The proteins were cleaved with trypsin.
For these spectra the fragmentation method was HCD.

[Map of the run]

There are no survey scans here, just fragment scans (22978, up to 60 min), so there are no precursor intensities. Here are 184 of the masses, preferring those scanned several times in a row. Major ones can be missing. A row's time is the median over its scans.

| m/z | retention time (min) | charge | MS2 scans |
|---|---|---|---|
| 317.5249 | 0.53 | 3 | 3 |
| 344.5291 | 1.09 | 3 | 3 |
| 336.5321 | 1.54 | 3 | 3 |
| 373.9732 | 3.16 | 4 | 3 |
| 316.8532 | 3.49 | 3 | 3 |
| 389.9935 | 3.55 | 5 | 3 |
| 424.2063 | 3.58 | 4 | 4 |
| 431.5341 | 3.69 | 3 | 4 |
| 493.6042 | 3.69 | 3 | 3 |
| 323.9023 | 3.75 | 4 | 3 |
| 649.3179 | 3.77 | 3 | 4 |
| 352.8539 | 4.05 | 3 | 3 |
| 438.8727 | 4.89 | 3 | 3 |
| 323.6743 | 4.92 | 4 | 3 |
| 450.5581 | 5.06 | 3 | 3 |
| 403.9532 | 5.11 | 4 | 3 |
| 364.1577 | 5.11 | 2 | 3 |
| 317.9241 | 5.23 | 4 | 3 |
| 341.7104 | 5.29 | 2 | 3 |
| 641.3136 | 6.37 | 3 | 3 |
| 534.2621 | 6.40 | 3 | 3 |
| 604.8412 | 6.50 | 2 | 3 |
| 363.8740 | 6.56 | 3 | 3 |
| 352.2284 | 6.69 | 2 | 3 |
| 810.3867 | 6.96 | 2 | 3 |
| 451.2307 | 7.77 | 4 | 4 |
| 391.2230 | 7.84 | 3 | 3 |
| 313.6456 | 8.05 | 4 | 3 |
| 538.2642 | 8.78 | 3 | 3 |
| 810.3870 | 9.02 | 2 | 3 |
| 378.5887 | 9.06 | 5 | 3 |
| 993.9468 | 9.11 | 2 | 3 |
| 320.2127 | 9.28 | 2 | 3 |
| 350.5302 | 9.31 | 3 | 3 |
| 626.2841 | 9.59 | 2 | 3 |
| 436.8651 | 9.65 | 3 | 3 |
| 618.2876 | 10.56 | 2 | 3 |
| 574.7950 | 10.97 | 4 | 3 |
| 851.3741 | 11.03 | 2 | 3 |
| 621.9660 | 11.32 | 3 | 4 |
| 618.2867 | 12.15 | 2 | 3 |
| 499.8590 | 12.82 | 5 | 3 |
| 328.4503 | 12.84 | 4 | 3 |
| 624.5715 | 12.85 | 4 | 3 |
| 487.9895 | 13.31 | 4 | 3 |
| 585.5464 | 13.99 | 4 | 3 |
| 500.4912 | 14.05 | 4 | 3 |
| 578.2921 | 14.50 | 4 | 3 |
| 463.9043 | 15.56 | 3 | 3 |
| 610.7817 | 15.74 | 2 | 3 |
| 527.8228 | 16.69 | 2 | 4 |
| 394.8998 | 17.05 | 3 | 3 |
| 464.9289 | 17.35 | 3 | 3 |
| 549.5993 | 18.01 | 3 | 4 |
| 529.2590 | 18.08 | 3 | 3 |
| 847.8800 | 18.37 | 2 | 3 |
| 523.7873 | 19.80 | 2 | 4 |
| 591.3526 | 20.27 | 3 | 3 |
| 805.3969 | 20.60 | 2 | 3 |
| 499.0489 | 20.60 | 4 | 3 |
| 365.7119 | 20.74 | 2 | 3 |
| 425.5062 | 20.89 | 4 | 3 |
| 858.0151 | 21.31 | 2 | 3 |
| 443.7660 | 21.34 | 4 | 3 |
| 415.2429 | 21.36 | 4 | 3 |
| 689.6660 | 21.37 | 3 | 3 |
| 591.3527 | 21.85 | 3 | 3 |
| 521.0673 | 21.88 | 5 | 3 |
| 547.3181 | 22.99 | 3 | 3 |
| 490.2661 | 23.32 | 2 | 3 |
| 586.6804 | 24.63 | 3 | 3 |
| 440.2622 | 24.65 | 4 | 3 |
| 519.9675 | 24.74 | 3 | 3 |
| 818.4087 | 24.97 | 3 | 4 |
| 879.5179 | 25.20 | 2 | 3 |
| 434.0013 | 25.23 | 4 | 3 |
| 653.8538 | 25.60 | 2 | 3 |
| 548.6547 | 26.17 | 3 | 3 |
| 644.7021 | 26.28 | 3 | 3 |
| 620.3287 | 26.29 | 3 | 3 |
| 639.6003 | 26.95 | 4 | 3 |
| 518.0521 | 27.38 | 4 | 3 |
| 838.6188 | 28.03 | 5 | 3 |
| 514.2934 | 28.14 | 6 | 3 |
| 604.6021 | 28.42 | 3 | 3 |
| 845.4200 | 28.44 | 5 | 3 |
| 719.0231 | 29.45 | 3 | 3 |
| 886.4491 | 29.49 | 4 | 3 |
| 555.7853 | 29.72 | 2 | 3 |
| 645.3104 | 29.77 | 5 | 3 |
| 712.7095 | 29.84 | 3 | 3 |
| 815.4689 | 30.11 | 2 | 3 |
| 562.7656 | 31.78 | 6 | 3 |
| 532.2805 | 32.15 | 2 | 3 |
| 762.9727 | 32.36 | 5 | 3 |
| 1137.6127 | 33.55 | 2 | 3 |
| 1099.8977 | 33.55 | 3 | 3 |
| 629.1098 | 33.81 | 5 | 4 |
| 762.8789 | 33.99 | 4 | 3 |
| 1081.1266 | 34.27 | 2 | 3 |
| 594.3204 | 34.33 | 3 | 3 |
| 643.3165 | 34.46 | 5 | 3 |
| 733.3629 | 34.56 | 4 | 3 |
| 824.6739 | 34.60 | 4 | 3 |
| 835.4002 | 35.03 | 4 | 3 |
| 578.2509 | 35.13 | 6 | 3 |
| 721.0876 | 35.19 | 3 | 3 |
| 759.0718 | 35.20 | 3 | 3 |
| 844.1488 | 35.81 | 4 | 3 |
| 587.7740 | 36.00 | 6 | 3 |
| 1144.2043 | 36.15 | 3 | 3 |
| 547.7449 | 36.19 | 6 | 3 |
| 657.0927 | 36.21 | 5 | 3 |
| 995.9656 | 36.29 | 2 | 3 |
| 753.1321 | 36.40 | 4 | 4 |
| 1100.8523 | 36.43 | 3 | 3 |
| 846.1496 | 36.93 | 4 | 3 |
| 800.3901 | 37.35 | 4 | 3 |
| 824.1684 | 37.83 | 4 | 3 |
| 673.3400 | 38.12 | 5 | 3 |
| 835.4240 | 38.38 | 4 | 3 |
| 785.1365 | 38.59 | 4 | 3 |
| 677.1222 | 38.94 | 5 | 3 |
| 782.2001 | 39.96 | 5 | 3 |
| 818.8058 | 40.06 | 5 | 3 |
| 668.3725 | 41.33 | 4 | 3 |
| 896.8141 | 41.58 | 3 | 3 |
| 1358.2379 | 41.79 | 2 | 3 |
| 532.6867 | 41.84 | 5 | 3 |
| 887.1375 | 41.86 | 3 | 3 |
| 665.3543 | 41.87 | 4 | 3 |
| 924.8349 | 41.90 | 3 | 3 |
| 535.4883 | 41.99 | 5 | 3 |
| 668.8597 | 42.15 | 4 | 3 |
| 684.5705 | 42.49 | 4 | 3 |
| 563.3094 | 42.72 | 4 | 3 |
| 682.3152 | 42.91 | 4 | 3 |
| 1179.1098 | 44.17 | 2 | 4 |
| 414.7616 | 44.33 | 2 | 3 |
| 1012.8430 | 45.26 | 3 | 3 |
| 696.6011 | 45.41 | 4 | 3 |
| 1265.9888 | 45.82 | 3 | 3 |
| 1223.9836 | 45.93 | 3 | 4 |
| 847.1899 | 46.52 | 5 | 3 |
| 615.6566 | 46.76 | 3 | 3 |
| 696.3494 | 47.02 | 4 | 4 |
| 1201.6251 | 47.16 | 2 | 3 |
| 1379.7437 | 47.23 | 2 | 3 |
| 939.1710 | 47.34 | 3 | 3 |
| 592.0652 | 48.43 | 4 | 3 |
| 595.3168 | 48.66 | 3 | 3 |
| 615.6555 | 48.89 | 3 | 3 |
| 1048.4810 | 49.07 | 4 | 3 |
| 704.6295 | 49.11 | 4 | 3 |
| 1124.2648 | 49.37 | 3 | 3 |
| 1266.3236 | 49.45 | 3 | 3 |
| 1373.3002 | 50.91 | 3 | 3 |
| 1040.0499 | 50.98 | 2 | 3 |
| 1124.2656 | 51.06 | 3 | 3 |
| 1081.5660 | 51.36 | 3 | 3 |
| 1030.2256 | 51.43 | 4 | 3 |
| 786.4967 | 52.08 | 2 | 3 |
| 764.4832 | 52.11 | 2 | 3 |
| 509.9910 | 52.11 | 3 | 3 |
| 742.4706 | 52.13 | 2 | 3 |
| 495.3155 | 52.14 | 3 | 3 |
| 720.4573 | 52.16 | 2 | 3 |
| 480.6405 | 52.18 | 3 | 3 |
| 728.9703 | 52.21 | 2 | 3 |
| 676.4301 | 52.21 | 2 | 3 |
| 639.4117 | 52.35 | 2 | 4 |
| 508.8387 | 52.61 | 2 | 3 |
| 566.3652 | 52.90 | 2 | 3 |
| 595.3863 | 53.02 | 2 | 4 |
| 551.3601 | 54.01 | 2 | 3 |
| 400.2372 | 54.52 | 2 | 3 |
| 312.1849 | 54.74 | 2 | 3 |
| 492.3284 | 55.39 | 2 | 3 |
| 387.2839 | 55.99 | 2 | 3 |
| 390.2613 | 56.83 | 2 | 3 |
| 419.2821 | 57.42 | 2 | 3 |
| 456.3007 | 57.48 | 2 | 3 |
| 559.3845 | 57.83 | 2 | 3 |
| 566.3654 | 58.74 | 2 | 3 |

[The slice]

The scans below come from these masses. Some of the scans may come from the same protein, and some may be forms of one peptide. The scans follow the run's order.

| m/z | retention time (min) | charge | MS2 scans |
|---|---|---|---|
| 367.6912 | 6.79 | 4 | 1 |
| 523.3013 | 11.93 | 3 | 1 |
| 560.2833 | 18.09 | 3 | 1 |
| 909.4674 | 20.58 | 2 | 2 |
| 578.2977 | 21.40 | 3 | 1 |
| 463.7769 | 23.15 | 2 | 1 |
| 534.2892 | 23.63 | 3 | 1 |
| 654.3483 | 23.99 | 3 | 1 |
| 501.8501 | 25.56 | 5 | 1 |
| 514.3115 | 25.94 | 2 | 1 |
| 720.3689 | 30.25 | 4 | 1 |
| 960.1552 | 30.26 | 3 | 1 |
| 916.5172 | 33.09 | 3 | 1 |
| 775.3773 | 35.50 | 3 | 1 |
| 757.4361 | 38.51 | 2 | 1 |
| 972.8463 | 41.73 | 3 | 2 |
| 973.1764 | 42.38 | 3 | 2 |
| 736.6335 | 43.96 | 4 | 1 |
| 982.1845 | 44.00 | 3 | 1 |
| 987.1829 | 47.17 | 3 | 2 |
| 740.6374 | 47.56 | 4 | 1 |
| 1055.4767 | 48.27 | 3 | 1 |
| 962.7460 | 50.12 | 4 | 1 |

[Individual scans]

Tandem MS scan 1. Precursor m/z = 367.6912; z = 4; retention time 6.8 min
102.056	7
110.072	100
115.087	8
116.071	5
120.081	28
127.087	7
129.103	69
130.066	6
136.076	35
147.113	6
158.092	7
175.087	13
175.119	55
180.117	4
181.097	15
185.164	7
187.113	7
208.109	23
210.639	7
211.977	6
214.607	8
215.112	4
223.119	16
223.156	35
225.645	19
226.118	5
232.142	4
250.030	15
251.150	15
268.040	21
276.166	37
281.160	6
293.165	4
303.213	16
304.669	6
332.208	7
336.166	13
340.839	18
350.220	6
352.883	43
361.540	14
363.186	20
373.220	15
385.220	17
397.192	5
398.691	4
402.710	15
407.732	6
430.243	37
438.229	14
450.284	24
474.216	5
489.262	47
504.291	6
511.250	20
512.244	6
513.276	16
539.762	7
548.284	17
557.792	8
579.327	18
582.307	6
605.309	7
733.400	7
Top candidate: QPQHYRLDGPTR (0.99)
What each peak is: {"Imm-H": 110.072, "Imm-Y": 136.076, "y1-NH3": 158.092, "y1": 175.119, "y3(2+)": 187.113, "b2-H2O": 208.109, "b2": 226.118, "y2": 276.166, "b3-H2O": 336.166, "p-H2O(4+)": 363.186, "y3": 373.220, "internal RLD": 385.220, "b6-NH3(2+)": 397.192, "y7(2+)": 407.732, "y4": 430.243, "b4-NH3": 474.216, "y8(2+)": 489.262, "b8-NH3(2+)": 511.250, "b9-NH3(2+)": 539.762, "internal YRLD": 548.284, "y9(2+)": 557.792}

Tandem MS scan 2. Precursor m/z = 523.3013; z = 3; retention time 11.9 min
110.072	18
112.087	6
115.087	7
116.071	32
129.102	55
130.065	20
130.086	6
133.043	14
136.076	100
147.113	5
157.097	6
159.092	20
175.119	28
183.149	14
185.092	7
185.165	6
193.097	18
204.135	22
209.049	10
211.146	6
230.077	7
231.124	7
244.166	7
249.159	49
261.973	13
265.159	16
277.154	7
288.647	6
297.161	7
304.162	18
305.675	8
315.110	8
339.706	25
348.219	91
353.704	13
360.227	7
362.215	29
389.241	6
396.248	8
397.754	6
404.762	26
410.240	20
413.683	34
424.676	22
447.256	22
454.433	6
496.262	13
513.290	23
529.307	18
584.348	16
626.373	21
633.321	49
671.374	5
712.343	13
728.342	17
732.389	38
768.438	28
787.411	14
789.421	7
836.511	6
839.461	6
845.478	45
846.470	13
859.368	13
Top candidate: RKNNPLLVGESGVGK (0.99)
What each peak is: {"Imm-R-NH3": 112.087, "y1-H2O": 129.102, "y1-NH3": 130.086, "y1": 147.113, "y2": 204.135, "b5-NH3(2+)": 297.161, "b5(2+)": 305.675, "b6-NH3(2+)": 353.704, "y4": 360.227, "b6(2+)": 362.215, "y5": 447.256, "b4-NH3": 496.262, "b4": 513.290, "y7": 633.321, "y8": 732.389, "b7": 836.511, "y9": 845.478}

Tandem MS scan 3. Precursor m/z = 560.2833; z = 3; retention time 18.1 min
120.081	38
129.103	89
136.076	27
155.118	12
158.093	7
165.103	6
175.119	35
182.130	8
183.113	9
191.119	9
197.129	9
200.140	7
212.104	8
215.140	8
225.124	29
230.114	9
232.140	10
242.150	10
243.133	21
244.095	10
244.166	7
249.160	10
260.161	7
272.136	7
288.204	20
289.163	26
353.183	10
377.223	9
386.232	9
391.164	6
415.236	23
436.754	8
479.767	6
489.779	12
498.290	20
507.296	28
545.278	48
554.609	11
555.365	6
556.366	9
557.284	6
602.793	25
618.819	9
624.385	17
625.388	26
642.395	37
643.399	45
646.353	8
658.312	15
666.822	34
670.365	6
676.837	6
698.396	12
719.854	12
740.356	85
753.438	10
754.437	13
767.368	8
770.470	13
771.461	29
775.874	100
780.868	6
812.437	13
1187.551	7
Top candidate: KAFQDMEAALRENR (0.99)
What each peak is: {"Imm-F": 120.081, "y1-NH3": 158.093, "b3-H2O(2+)": 165.103, "y1": 175.119, "b2-H2O": 182.130, "b2-NH3": 183.113, "b2": 200.140, "internal QD": 244.095, "y2-NH3": 272.136, "y2": 289.163, "internal FQD": 391.164, "y7(2+)": 415.236, "y9(2+)": 545.278, "p-NH3(3+)": 554.609, "y4-NH3": 557.284, "y10(2+)": 602.793, "y11-NH3(2+)": 658.312, "y11(2+)": 666.822, "y5-NH3": 670.365, "y12(2+)": 740.356, "y13-NH3(2+)": 767.368, "y13(2+)": 775.874, "y7-NH3": 812.437, "y10-NH3": 1187.551}

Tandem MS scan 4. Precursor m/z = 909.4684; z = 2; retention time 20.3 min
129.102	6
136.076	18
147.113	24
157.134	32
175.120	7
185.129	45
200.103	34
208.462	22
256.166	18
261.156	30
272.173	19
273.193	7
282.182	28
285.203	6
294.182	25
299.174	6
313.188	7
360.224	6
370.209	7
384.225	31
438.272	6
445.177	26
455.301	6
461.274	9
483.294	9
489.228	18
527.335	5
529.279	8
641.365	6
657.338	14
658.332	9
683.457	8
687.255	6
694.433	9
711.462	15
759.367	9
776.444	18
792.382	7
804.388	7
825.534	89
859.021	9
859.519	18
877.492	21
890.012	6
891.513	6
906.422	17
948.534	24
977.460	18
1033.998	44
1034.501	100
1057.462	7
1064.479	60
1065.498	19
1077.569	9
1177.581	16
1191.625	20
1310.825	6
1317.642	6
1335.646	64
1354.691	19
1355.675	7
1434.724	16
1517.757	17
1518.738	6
Top candidate: unidentified

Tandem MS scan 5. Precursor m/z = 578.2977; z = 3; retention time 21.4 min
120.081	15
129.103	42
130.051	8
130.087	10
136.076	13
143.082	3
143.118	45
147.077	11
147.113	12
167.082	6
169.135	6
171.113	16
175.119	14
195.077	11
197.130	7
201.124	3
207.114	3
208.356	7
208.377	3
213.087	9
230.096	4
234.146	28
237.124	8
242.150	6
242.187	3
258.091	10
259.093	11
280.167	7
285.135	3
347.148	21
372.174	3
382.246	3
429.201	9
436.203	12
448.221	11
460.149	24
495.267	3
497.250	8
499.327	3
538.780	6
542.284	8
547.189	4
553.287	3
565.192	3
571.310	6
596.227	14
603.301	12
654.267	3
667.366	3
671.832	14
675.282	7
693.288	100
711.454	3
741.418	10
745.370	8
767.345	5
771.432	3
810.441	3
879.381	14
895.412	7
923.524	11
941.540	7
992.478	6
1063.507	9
Top candidate: AVEELKALSVPC[+57.0215]SDSK (0.99)
What each peak is: {"y1-H2O": 129.103, "y1-NH3": 130.087, "a2": 143.118, "y1": 147.113, "internal VP-CO": 169.135, "b2": 171.113, "internal VP": 197.130, "internal LS": 201.124, "internal PC[+57.0215]-CO": 230.096, "y2": 234.146, "internal LK": 242.187, "internal PC[+57.0215]": 258.091, "internal EE": 259.093, "y6(2+)": 347.148, "internal EEL": 372.174, "b4": 429.201, "y4": 436.203, "internal PC[+57.0215]SD": 460.149, "b5": 542.284, "y5": 596.227, "y6-H2O": 675.282, "y6": 693.288, "b7": 741.418, "y8": 879.381, "b9-H2O": 923.524, "b9": 941.540, "y9": 992.478, "y10": 1063.507}

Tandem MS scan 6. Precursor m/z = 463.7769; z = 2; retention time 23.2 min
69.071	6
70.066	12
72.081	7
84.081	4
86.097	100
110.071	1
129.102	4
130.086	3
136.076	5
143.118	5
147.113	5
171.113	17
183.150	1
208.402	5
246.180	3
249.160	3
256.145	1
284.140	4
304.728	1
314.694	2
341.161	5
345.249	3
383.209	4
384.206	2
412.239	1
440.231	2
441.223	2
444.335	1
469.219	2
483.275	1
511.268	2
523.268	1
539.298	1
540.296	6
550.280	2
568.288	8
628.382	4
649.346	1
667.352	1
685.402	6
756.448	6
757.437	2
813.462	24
Top candidate: IGAGPWVVK (0.99)
What each peak is: {"Imm-P": 70.066, "Imm-V": 72.081, "Imm-K-NH3": 84.081, "Imm-L/I": 86.097, "y1-H2O": 129.102, "y1-NH3": 130.086, "a2": 143.118, "y1": 147.113, "b2": 171.113, "y2": 246.180, "internal PW-CO": 256.145, "internal PW": 284.140, "y5(2+)": 314.694, "internal GPW": 341.161, "y3": 345.249, "internal PWV": 383.209, "internal GPWV": 440.231, "y5": 628.382, "y6": 685.402, "y7": 756.448, "y8": 813.462}

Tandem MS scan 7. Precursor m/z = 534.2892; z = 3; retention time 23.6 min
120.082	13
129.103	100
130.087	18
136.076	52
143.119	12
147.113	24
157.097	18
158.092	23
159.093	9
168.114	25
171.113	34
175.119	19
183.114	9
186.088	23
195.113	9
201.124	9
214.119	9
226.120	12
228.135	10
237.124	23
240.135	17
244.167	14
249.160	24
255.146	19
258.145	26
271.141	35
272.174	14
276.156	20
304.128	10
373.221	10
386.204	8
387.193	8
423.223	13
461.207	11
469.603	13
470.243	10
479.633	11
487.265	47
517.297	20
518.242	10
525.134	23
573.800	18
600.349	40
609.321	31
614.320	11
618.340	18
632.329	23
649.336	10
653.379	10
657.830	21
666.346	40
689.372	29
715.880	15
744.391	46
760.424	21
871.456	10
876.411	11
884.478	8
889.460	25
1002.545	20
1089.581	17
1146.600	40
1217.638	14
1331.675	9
Top candidate: IGVNAGSLEKDLQEK (0.99)
What each peak is: {"y1-H2O": 129.103, "y1-NH3": 130.087, "a2": 143.119, "y1": 147.113, "internal GV": 157.097, "internal NA-CO": 158.092, "b2": 171.113, "internal SL-H2O": 183.114, "internal NA": 186.088, "internal SL": 201.124, "internal VN": 214.119, "y2-H2O": 258.145, "internal GVN": 271.141, "y2": 276.156, "y3-H2O": 386.204, "y3-NH3": 387.193, "y4": 517.297, "y10(2+)": 573.800, "y11(2+)": 609.321, "y5-H2O": 614.320, "y5": 632.329, "y12-NH3(2+)": 657.830, "y12(2+)": 666.346, "y13(2+)": 715.880, "y14(2+)": 744.391, "y6": 760.424, "y7-H2O": 871.456, "y7": 889.460, "y8": 1002.545, "y9": 1089.581, "y10": 1146.600, "y11": 1217.638, "y12": 1331.675}

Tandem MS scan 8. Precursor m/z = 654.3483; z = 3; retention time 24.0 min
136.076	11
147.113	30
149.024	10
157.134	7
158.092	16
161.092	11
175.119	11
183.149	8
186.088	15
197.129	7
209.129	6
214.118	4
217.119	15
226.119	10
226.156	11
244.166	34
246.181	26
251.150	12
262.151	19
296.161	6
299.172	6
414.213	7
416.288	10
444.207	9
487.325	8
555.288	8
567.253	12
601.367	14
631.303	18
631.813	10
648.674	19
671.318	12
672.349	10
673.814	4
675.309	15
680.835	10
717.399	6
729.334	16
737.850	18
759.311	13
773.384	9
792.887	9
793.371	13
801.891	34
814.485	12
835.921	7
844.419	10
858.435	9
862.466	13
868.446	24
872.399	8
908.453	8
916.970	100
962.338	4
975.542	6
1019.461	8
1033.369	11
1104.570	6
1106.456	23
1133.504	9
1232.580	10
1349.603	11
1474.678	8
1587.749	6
Top candidate: KPGMDRSDLFNVNAGIVK (0.99)
What each peak is: {"y1": 147.113, "internal NA-CO": 158.092, "internal NA": 186.088, "b2-NH3": 209.129, "internal NV": 214.118, "b2": 226.156, "y5(2+)": 244.166, "y2": 246.181, "b4": 414.213, "y4": 416.288, "b8(2+)": 444.207, "y5": 487.325, "y6": 601.367, "b11(2+)": 631.303, "p-NH3(3+)": 648.674, "b12(2+)": 680.835, "b13(2+)": 737.850, "b14(2+)": 773.384, "b15-H2O(2+)": 792.887, "b15-NH3(2+)": 793.371, "b15(2+)": 801.891, "y8": 814.485, "b16(2+)": 858.435, "y16(2+)": 868.446, "y17-NH3(2+)": 908.453, "y17(2+)": 916.970}

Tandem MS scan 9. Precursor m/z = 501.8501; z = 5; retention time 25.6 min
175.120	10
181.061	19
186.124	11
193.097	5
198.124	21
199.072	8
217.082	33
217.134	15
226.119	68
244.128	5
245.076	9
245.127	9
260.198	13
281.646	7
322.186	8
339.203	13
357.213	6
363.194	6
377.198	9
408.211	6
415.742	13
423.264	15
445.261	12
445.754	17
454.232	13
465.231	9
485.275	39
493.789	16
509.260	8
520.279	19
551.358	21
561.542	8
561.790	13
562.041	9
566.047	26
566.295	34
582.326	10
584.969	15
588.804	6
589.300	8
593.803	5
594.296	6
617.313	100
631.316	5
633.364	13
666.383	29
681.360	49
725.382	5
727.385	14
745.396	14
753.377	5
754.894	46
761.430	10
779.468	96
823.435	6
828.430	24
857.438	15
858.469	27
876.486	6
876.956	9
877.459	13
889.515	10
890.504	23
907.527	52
Top candidate: DEGGRHTPFFKGYRPQFYFR (0.99)
What each peak is: {"y1": 175.120, "a2": 217.082, "b2": 245.076, "y2": 322.186, "internal GGRH": 408.211, "y13(3+)": 584.969, "y8(2+)": 588.804, "y8(2+) 13C": 589.300, "y9(2+)": 617.313, "y10(2+)": 681.360, "y11(2+)": 754.894, "y12(2+)": 828.430, "y6": 857.438, "y13(2+)": 876.956, "y13(2+) 13C": 877.459}

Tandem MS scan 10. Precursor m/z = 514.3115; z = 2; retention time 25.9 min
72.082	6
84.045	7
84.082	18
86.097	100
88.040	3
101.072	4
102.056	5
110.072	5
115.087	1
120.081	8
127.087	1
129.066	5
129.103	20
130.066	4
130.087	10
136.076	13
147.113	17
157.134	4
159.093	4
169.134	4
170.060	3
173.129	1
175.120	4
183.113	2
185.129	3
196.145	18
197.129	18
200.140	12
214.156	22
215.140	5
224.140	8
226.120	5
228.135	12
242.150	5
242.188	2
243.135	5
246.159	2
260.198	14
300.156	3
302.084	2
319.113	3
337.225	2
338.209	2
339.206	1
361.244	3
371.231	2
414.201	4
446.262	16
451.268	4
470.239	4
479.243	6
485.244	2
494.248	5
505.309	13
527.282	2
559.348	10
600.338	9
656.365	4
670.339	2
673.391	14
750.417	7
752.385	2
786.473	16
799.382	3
Top candidate: QIINIGELK (0.99)
What each peak is: {"Imm-E-H2O": 84.045, "Imm-K-NH3": 84.082, "Imm-L/I": 86.097, "a1": 101.072, "Imm-E": 102.056, "y1-H2O": 129.103, "y1-NH3": 130.087, "y1": 147.113, "internal IN-CO": 200.140, "a2": 214.156, "internal EL-CO": 215.140, "b2-H2O": 224.140, "internal IN": 228.135, "b2": 242.150, "y2-H2O": 242.188, "internal EL": 243.135, "y2": 260.198, "internal IGE": 300.156, "b3-H2O": 337.225, "b3-NH3": 338.209, "y3-H2O": 371.231, "internal NIGE": 414.201, "y4": 446.262, "b4-H2O": 451.268, "p-H2O(2+)": 505.309, "y5": 559.348, "y6-NH3": 656.365, "y6": 673.391, "b7-H2O": 750.417, "y7": 786.473}

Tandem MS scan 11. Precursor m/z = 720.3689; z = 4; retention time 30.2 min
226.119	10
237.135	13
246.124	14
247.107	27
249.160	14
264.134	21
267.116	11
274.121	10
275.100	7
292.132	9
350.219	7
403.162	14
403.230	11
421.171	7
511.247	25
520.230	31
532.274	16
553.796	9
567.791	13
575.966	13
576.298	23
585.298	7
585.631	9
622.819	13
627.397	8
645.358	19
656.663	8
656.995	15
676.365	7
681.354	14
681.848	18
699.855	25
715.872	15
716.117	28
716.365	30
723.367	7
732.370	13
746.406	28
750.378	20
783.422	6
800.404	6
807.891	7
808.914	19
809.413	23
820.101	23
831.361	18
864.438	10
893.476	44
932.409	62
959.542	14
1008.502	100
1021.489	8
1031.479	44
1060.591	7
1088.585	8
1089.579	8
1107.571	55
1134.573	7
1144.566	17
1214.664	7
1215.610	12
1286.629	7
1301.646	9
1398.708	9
Top candidate: QYEPHRINIIDTPGHVDFTIEVER (0.99)
What each peak is: {"internal HV": 237.135, "a2": 264.134, "b2-H2O": 274.121, "b2-NH3": 275.100, "b2": 292.132, "b3-H2O": 403.162, "y3": 403.230, "b3": 421.171, "b8-NH3(2+)": 511.247, "y4": 532.274, "b9-NH3(2+)": 567.791, "b9(2+)": 576.298, "y10(2+)": 622.819, "y5": 645.358, "b11-H2O(2+)": 681.354, "b11-NH3(2+)": 681.848, "y12(2+)": 699.855, "p-H2O(4+)": 715.872, "p-NH3(4+)": 716.117, "p-NH3(4+) 13C": 716.365, "b12-NH3(2+)": 732.370, "y6": 746.406, "y13(2+)": 750.378, "y14(2+)": 807.891, "b14-H2O(2+)": 808.914, "b14-NH3(2+)": 809.413, "y21(3+)": 820.101, "y15(2+)": 864.438, "y7": 893.476, "y8": 1008.502, "b8-NH3": 1021.489, "y9": 1107.571, "b9-NH3": 1134.573, "y11": 1301.646, "y12": 1398.708}

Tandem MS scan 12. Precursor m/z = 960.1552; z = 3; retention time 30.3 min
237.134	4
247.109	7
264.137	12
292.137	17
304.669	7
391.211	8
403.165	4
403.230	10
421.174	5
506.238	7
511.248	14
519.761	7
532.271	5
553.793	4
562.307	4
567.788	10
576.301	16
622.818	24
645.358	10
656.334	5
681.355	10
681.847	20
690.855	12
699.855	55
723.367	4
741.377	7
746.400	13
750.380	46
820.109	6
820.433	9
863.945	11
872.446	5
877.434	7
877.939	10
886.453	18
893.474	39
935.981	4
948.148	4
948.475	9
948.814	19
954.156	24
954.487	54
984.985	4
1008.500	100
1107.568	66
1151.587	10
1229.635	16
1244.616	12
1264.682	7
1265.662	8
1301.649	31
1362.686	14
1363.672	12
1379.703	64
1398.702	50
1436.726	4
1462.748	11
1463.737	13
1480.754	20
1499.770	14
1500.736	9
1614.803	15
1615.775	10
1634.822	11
The same neutral mass as scan 11, at another charge and at about the same time. The peaks in common include scan 11's y7, y8, y9, y10(2+), y11, y12, y12(2+) and y13(2+).
Top candidate: QYEPHRINIIDTPGHVDFTIEVER (0.99)
What each peak is: {"internal HV": 237.134, "a2": 264.137, "internal PGHV": 391.211, "b3-H2O": 403.165, "y3": 403.230, "b3": 421.174, "internal PGHVD": 506.238, "b8-NH3(2+)": 511.248, "b8(2+)": 519.761, "y4": 532.271, "b9-NH3(2+)": 567.788, "b9(2+)": 576.301, "y10(2+)": 622.818, "y5": 645.358, "b11-H2O(2+)": 681.355, "b11-NH3(2+)": 681.847, "y12-H2O(2+)": 690.855, "y12(2+)": 699.855, "y13-H2O(2+)": 741.377, "y6": 746.400, "y13(2+)": 750.380, "b15-H2O(2+)": 877.434, "b15-NH3(2+)": 877.939, "b15(2+)": 886.453, "y7": 893.474, "b16(2+)": 935.981, "p-H2O(3+)": 954.156, "p-NH3(3+)": 954.487, "b17-NH3(2+)": 984.985, "y8": 1008.500, "y9": 1107.568, "b9": 1151.587, "y21(2+)": 1229.635, "y10": 1244.616, "b10": 1264.682, "y11": 1301.649, "b11-NH3": 1362.686, "b11": 1379.703, "y12": 1398.702, "b12-H2O": 1462.748, "b12-NH3": 1463.737, "b12": 1480.754, "y13": 1499.770, "b14": 1634.822}

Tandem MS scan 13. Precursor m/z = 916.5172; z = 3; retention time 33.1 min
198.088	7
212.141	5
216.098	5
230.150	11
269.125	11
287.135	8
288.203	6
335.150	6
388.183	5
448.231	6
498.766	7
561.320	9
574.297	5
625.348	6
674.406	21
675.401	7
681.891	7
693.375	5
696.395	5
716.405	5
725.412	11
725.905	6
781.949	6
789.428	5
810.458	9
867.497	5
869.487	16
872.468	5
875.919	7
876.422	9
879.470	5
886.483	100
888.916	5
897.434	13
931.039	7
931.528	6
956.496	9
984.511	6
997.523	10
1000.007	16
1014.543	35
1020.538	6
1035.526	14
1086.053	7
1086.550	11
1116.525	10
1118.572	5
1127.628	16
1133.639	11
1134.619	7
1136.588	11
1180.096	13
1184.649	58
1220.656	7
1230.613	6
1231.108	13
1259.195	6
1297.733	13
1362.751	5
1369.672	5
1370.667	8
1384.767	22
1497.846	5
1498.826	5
Top candidate: TKPTQHSVKELLSIGIQPDILIC[+57.0215]R picked at isotope +1 (0.99)
What each peak is: {"b2-H2O": 212.141, "b2": 230.150, "y2": 335.150, "y3": 448.231, "y8-H2O(2+)": 498.766, "y4": 561.320, "b11(2+)": 625.348, "y5": 674.406, "b12(2+)": 681.891, "b6": 693.375, "b13-H2O(2+)": 716.405, "b13(2+)": 725.412, "b14(2+)": 781.949, "y6": 789.428, "b15(2+)": 810.458, "b8": 879.470, "y7": 886.483, "b17(2+)": 931.039, "y8-NH3": 997.523, "y8": 1014.543, "y9": 1127.628, "y10": 1184.649, "y22(2+)": 1259.195, "y11": 1297.733, "y12": 1384.767, "y13": 1497.846}

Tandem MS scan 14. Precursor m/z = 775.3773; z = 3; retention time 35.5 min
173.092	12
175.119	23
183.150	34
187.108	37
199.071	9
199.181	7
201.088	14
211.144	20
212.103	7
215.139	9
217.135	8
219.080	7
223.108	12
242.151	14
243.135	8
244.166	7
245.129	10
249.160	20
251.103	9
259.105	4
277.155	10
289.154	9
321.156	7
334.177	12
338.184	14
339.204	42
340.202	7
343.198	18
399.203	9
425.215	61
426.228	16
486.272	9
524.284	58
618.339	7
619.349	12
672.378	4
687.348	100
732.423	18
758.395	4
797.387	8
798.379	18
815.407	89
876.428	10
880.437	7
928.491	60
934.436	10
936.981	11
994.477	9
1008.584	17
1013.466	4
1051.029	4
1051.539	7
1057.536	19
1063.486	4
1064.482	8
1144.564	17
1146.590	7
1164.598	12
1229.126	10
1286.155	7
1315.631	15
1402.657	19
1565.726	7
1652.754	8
Top candidate: SVFPIQSYSGNSELQYVSYR (0.99)
What each peak is: {"y1": 175.119, "internal PI-CO": 183.150, "b2": 187.108, "internal PI": 211.144, "internal EL-CO": 215.139, "internal FP-CO": 217.135, "internal SY-CO": 223.108, "internal IQ": 242.151, "internal EL": 243.135, "internal FP": 245.129, "internal SY": 251.103, "internal SGN": 259.105, "y2-NH3": 321.156, "b3": 334.177, "y2": 338.184, "internal PIQ": 339.204, "y6-H2O(2+)": 399.203, "y3": 425.215, "internal FPIQ": 486.272, "y4": 524.284, "b6": 672.378, "y5": 687.348, "y6-NH3": 798.379, "y6": 815.407, "y7": 928.491, "y8": 1057.536, "y9": 1144.564, "y11": 1315.631, "y12": 1402.657, "y13": 1565.726, "y14": 1652.754}

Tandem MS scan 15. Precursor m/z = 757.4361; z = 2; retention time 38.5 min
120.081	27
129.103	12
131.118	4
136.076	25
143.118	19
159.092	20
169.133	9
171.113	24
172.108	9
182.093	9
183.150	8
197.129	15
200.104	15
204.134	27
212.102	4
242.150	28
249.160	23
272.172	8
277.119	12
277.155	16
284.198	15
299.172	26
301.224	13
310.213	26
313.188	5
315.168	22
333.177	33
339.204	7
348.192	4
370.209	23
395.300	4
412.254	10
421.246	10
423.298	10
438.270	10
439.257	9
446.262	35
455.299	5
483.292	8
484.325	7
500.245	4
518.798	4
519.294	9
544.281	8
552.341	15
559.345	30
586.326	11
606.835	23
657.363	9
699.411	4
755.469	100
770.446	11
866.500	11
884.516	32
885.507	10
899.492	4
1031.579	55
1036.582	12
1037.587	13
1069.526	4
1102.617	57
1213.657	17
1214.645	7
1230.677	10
Top candidate: LGIQAFEPVLIEGK (0.99)
What each peak is: {"Imm-F": 120.081, "y1-H2O": 129.103, "a2": 143.118, "internal PV-CO": 169.133, "b2": 171.113, "internal QA-CO": 172.108, "internal PV": 197.129, "internal QA": 200.104, "y2": 204.134, "internal IQ": 242.150, "internal FE": 277.119, "b3": 284.198, "internal GIQ": 299.172, "internal PVL": 310.213, "internal IQA": 313.188, "y3-H2O": 315.168, "y3": 333.177, "internal GIQA": 370.209, "b4": 412.254, "internal PVLI": 423.298, "internal EPVL": 439.257, "y4": 446.262, "a5": 455.299, "b5": 483.292, "internal PVLIE": 552.341, "y5": 559.345, "y11-H2O(2+)": 606.835, "y7": 755.469, "y8-H2O": 866.500, "y8": 884.516, "y9": 1031.579, "y10": 1102.617, "y11-NH3": 1213.657, "y11": 1230.677}

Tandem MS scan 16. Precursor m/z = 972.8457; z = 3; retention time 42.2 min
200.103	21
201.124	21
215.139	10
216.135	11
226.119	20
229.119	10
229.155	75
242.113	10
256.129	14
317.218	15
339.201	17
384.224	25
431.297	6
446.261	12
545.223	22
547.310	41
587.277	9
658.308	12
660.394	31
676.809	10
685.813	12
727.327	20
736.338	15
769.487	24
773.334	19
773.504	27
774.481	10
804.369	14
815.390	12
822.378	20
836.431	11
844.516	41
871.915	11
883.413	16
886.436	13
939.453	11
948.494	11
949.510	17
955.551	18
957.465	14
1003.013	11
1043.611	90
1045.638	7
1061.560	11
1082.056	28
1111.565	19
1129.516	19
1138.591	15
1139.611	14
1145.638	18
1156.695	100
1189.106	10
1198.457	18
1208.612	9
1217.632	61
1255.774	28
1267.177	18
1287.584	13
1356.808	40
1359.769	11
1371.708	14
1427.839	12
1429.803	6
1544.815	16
Top candidate: EVASKANDAAGDGTTTATVLAQAIITEGLK (0.99)
What each peak is: {"internal AQ": 200.103, "a2": 201.124, "internal IT": 215.139, "internal SK": 216.135, "b2": 229.119, "y3": 317.218, "internal LAQA": 384.224, "y4": 446.261, "y5": 547.310, "y6": 660.394, "b15-H2O(2+)": 685.813, "b16-H2O(2+)": 736.338, "b8": 815.390, "b18-H2O(2+)": 822.378, "y8": 844.516, "b19-H2O(2+)": 871.915, "b9": 886.436, "b10-H2O": 939.453, "y9-NH3": 955.551, "b10": 957.465, "y10": 1043.611, "b12": 1129.516, "y11": 1156.695, "y12": 1255.774, "b14": 1287.584, "y13": 1356.808, "y14": 1427.839}

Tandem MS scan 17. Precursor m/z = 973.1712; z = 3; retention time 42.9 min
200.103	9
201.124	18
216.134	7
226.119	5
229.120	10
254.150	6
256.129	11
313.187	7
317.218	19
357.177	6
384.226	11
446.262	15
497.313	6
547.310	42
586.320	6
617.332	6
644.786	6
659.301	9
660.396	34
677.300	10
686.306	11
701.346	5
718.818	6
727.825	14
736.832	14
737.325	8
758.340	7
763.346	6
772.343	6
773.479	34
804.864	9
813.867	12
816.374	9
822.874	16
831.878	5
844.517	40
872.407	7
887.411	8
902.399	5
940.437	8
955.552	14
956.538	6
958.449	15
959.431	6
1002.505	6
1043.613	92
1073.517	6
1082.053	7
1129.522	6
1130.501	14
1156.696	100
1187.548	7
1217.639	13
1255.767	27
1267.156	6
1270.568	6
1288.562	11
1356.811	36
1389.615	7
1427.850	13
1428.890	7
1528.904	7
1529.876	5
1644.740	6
Against scan 16, the neutral mass is about 0.98 Da heavier. Shared peaks include that scan's y5, y6, y8, y10, y11, y12, y13 and y14. Moved by the same mass: scan 16's b8 to 816.374, b9 to 887.411, b10 to 958.449, b12 to 1130.501, b14 to 1288.562.
Top candidate: EVASKAN[+0.9840]DAAGDGTTTATVLAQAIITEGLK (0.98)
What each peak is: {"internal AQ": 200.103, "a2": 201.124, "internal SK": 216.134, "b2": 229.120, "internal LAQ": 313.187, "y3": 317.218, "internal LAQA": 384.226, "y4": 446.262, "y5": 547.310, "b6": 586.320, "b14(2+)": 644.786, "y6": 660.396, "b15-H2O(2+)": 686.306, "b7": 701.346, "b16-H2O(2+)": 736.832, "b16-NH3(2+)": 737.325, "b17-H2O(2+)": 772.343, "y7": 773.479, "b8": 816.374, "b18-H2O(2+)": 822.874, "b18(2+)": 831.878, "y8": 844.517, "b19-H2O(2+)": 872.407, "b9": 887.411, "b10-H2O": 940.437, "y9-NH3": 955.552, "b10": 958.449, "y10": 1043.613, "b12": 1130.501, "y11": 1156.696, "y12": 1255.767, "b14-H2O": 1270.568, "b14": 1288.562, "y13": 1356.811, "b15": 1389.615, "y14": 1427.850, "y15": 1528.904, "b18-H2O": 1644.740}

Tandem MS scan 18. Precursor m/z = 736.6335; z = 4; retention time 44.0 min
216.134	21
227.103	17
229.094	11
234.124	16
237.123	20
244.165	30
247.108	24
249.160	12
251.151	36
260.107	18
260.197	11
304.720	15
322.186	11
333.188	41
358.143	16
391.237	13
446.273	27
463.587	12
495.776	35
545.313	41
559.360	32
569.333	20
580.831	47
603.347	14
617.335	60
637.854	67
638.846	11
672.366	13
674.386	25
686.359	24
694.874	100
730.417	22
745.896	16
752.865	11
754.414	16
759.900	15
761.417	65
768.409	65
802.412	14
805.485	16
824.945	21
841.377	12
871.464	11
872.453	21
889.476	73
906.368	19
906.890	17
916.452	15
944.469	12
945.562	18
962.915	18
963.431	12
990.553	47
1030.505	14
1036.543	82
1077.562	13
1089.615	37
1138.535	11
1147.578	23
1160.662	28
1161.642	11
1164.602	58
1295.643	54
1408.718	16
Top candidate: LHALRVDGGAVANNFLMQFQSDILGTR (0.99)
What each peak is: {"internal NN": 229.094, "b2": 251.151, "internal MQ": 260.107, "b3": 322.186, "y3": 333.188, "y4": 446.273, "b14(3+)": 463.587, "b10(2+)": 495.776, "b11(2+)": 545.313, "y5": 559.360, "b12(2+)": 580.831, "b13(2+)": 637.854, "y6": 674.386, "b14-NH3(2+)": 686.359, "b14(2+)": 694.874, "b15-NH3(2+)": 759.900, "y7": 761.417, "b15(2+)": 768.409, "b16(2+)": 824.945, "y8-H2O": 871.464, "y8-NH3": 872.453, "y8": 889.476, "b10": 990.553, "y9": 1036.543, "b11": 1089.615, "y10-NH3": 1147.578, "b12": 1160.662, "y10": 1164.602, "y11": 1295.643, "y12": 1408.718}

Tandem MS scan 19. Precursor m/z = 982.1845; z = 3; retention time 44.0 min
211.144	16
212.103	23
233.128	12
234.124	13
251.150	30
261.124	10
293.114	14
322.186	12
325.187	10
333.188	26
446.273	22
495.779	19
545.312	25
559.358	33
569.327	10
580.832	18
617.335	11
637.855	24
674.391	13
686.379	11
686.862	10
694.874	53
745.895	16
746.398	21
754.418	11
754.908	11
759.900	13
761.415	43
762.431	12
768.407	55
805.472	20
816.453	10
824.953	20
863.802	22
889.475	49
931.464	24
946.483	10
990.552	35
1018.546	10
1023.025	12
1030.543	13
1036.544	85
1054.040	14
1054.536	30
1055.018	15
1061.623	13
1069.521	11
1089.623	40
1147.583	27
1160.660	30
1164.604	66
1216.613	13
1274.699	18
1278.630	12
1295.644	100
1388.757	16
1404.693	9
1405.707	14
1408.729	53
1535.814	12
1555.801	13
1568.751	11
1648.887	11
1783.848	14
Top candidate: LHALRVDGGAVANNFLMQFQSDILGTR picked at isotope +1 (0.99)
What each peak is: {"b2": 251.150, "b3": 322.186, "y3": 333.188, "y4": 446.273, "b10(2+)": 495.779, "b11(2+)": 545.312, "y5": 559.358, "b12(2+)": 580.832, "b13(2+)": 637.855, "y6": 674.391, "b14(2+)": 694.874, "b15-NH3(2+)": 759.900, "y7": 761.415, "b15(2+)": 768.407, "b7": 805.472, "b16(2+)": 824.953, "y8": 889.475, "b10": 990.552, "y9-H2O": 1018.546, "y9": 1036.544, "a11": 1061.623, "b11": 1089.623, "y10-NH3": 1147.583, "b12": 1160.660, "y10": 1164.604, "b13": 1274.699, "y11-NH3": 1278.630, "y11": 1295.644, "b14": 1388.757, "y12": 1408.729, "b15": 1535.814, "y13": 1555.801, "b16": 1648.887}

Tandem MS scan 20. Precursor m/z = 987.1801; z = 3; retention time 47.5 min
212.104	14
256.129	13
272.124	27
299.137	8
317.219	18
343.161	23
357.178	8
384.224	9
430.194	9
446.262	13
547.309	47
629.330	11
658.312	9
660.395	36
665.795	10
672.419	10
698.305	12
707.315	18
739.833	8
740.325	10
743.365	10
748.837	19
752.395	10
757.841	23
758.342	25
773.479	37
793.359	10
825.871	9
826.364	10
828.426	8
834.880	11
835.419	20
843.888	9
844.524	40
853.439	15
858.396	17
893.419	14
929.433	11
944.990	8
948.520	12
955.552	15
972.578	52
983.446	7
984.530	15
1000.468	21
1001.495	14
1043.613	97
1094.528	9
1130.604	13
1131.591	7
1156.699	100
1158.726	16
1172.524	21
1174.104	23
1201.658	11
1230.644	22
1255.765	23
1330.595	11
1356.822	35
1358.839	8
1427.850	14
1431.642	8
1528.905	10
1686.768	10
Relative to scan 16, this peptide measures about 43.00 Da heavier. Shared peaks include that scan's y5, y6, y8, y10, y11, y12, y13 and y14. Shifted by that mass: scan 16's b2 to 272.124, b8 to 858.396, b9 to 929.433, b10 to 1000.468, b12 to 1172.524.
Top candidate: [+43.0058]-EVASKANDAAGDGTTTATVLAQAIITEGLK (0.75)
What each peak is: {"b2": 272.124, "y3": 317.219, "b3": 343.161, "internal LAQA": 384.224, "b4": 430.194, "y4": 446.262, "y5": 547.309, "b6": 629.330, "y6": 660.395, "b14(2+)": 665.795, "b15-H2O(2+)": 707.315, "b7": 743.365, "b16-H2O(2+)": 757.841, "b16-NH3(2+)": 758.342, "y7": 773.479, "b17-H2O(2+)": 793.359, "b18-H2O(2+)": 843.888, "y8": 844.524, "b8": 858.396, "b19-H2O(2+)": 893.419, "b9": 929.433, "y9-NH3": 955.552, "y9": 972.578, "b10-NH3": 983.446, "b10": 1000.468, "y10": 1043.613, "y11": 1156.699, "b12": 1172.524, "y12": 1255.765, "b14": 1330.595, "y13": 1356.822, "y14": 1427.850, "b15": 1431.642, "y15": 1528.905, "b18-H2O": 1686.768}

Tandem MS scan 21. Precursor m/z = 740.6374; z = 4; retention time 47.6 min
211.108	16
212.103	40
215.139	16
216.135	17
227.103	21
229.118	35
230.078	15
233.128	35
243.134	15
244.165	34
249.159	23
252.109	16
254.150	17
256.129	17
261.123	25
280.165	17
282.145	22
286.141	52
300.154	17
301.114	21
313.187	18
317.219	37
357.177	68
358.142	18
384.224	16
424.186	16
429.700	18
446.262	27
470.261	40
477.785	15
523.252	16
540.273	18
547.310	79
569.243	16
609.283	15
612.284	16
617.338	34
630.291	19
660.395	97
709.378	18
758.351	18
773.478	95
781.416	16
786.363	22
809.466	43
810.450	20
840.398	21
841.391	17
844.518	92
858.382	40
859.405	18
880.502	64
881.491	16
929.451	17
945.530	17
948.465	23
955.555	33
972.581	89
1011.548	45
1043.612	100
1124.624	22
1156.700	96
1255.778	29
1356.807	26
Top candidate: not identified

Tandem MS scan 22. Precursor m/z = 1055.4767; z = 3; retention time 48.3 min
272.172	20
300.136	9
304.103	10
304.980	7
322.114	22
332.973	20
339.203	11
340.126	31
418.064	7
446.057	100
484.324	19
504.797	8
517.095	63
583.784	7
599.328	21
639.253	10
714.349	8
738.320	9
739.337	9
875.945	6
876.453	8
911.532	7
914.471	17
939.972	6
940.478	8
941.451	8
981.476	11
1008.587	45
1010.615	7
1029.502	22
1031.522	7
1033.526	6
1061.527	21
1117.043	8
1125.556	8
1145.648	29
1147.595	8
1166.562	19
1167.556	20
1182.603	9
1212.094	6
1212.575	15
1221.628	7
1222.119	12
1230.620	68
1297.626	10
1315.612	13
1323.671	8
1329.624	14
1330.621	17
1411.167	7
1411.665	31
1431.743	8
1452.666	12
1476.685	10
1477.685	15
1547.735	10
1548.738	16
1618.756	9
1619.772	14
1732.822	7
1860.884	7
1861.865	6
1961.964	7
Top candidate: DSHPMAVMC[+57.0215]GVTGALAAFYHDSMDVNNPR picked at isotope +1 (0.60)
What each peak is: {"y2": 272.172, "b3-H2O": 322.114, "b3": 340.126, "y5": 599.328, "b6": 639.253, "y6": 714.349, "b7": 738.320}

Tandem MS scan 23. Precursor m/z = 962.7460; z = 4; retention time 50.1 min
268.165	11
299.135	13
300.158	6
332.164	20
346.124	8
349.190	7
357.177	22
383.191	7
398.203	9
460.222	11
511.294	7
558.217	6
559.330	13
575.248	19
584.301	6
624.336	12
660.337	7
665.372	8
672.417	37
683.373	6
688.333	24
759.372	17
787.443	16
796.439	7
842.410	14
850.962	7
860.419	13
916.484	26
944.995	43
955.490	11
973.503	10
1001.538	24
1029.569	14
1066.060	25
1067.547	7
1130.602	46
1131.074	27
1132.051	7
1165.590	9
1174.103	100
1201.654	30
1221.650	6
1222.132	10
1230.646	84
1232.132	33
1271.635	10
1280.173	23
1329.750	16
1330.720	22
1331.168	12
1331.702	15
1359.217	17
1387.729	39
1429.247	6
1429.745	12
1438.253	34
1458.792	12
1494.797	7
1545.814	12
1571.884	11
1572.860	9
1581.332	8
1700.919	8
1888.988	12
Top candidate: AM[+15.9949]LQDIATLTGGTVISEEIGMELEKATLEDLGQAKR (0.99)
What each peak is: {"b3-CH4SO": 268.165, "internal DIA": 300.158, "b3": 332.164, "internal SEE": 346.124, "internal LQD": 357.177, "b4": 460.222, "b5-NH3": 558.217, "y5": 559.330, "b5": 575.248, "b6-CH4SO": 624.336, "a6": 660.337, "y12(2+)": 665.372, "y6": 672.417, "b6": 688.333, "b7": 759.372, "y7": 787.443, "b8-H2O": 842.410, "y15(2+)": 850.962, "b8": 860.419, "y8": 916.484, "y17(2+)": 944.995, "b9-H2O": 955.490, "b9": 973.503, "y18(2+)": 1001.538, "y9": 1029.569, "y19(2+)": 1066.060, "y21-NH3(2+)": 1165.590, "y21(2+)": 1174.103, "y11": 1201.654, "y22-NH3(2+)": 1222.132, "y22(2+)": 1230.646, "b13-H2O": 1271.635, "y23(2+)": 1280.173, "y12": 1329.750, "y25(2+)": 1359.217, "y26(2+)": 1387.729, "y27-H2O(2+)": 1429.247, "y27-NH3(2+)": 1429.745, "y27(2+)": 1438.253, "y13": 1458.792, "y28(2+)": 1494.797, "y14": 1571.884, "y15": 1700.919, "y17": 1888.988}

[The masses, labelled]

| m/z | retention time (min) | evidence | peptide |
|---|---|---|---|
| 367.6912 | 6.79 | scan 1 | QPQHYRLDGPTR |
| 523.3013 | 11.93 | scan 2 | RKNNPLLVGESGVGK |
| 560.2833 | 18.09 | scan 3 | KAFQDMEAALRENR |
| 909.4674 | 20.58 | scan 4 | unassigned |
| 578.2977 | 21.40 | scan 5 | AVEELKALSVPC[+57.0215]SDSK |
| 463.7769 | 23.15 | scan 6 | IGAGPWVVK |
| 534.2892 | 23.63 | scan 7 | IGVNAGSLEKDLQEK |
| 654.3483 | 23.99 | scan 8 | KPGMDRSDLFNVNAGIVK |
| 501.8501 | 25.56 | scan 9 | DEGGRHTPFFKGYRPQFYFR |
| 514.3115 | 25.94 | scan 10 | QIINIGELK |
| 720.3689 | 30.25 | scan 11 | QYEPHRINIIDTPGHVDFTIEVER |
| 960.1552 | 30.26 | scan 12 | QYEPHRINIIDTPGHVDFTIEVER |
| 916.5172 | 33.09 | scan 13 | TKPTQHSVKELLSIGIQPDILIC[+57.0215]R picked at isotope +1 |
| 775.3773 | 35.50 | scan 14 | SVFPIQSYSGNSELQYVSYR |
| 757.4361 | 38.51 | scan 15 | LGIQAFEPVLIEGK |
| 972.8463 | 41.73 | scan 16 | EVASKANDAAGDGTTTATVLAQAIITEGLK |
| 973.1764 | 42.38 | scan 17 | EVASKAN[+0.9840]DAAGDGTTTATVLAQAIITEGLK |
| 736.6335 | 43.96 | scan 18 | LHALRVDGGAVANNFLMQFQSDILGTR |
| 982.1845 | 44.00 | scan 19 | LHALRVDGGAVANNFLMQFQSDILGTR picked at isotope +1 |
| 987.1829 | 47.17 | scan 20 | [+43.0058]-EVASKANDAAGDGTTTATVLAQAIITEGLK (uncertain) |
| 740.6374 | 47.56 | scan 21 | unassigned |
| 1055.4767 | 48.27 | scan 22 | DSHPMAVMC[+57.0215]GVTGALAAFYHDSMDVNNPR picked at isotope +1 (uncertain) |
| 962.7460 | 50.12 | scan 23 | AM[+15.9949]LQDIATLTGGTVISEEIGMELEKATLEDLGQAKR |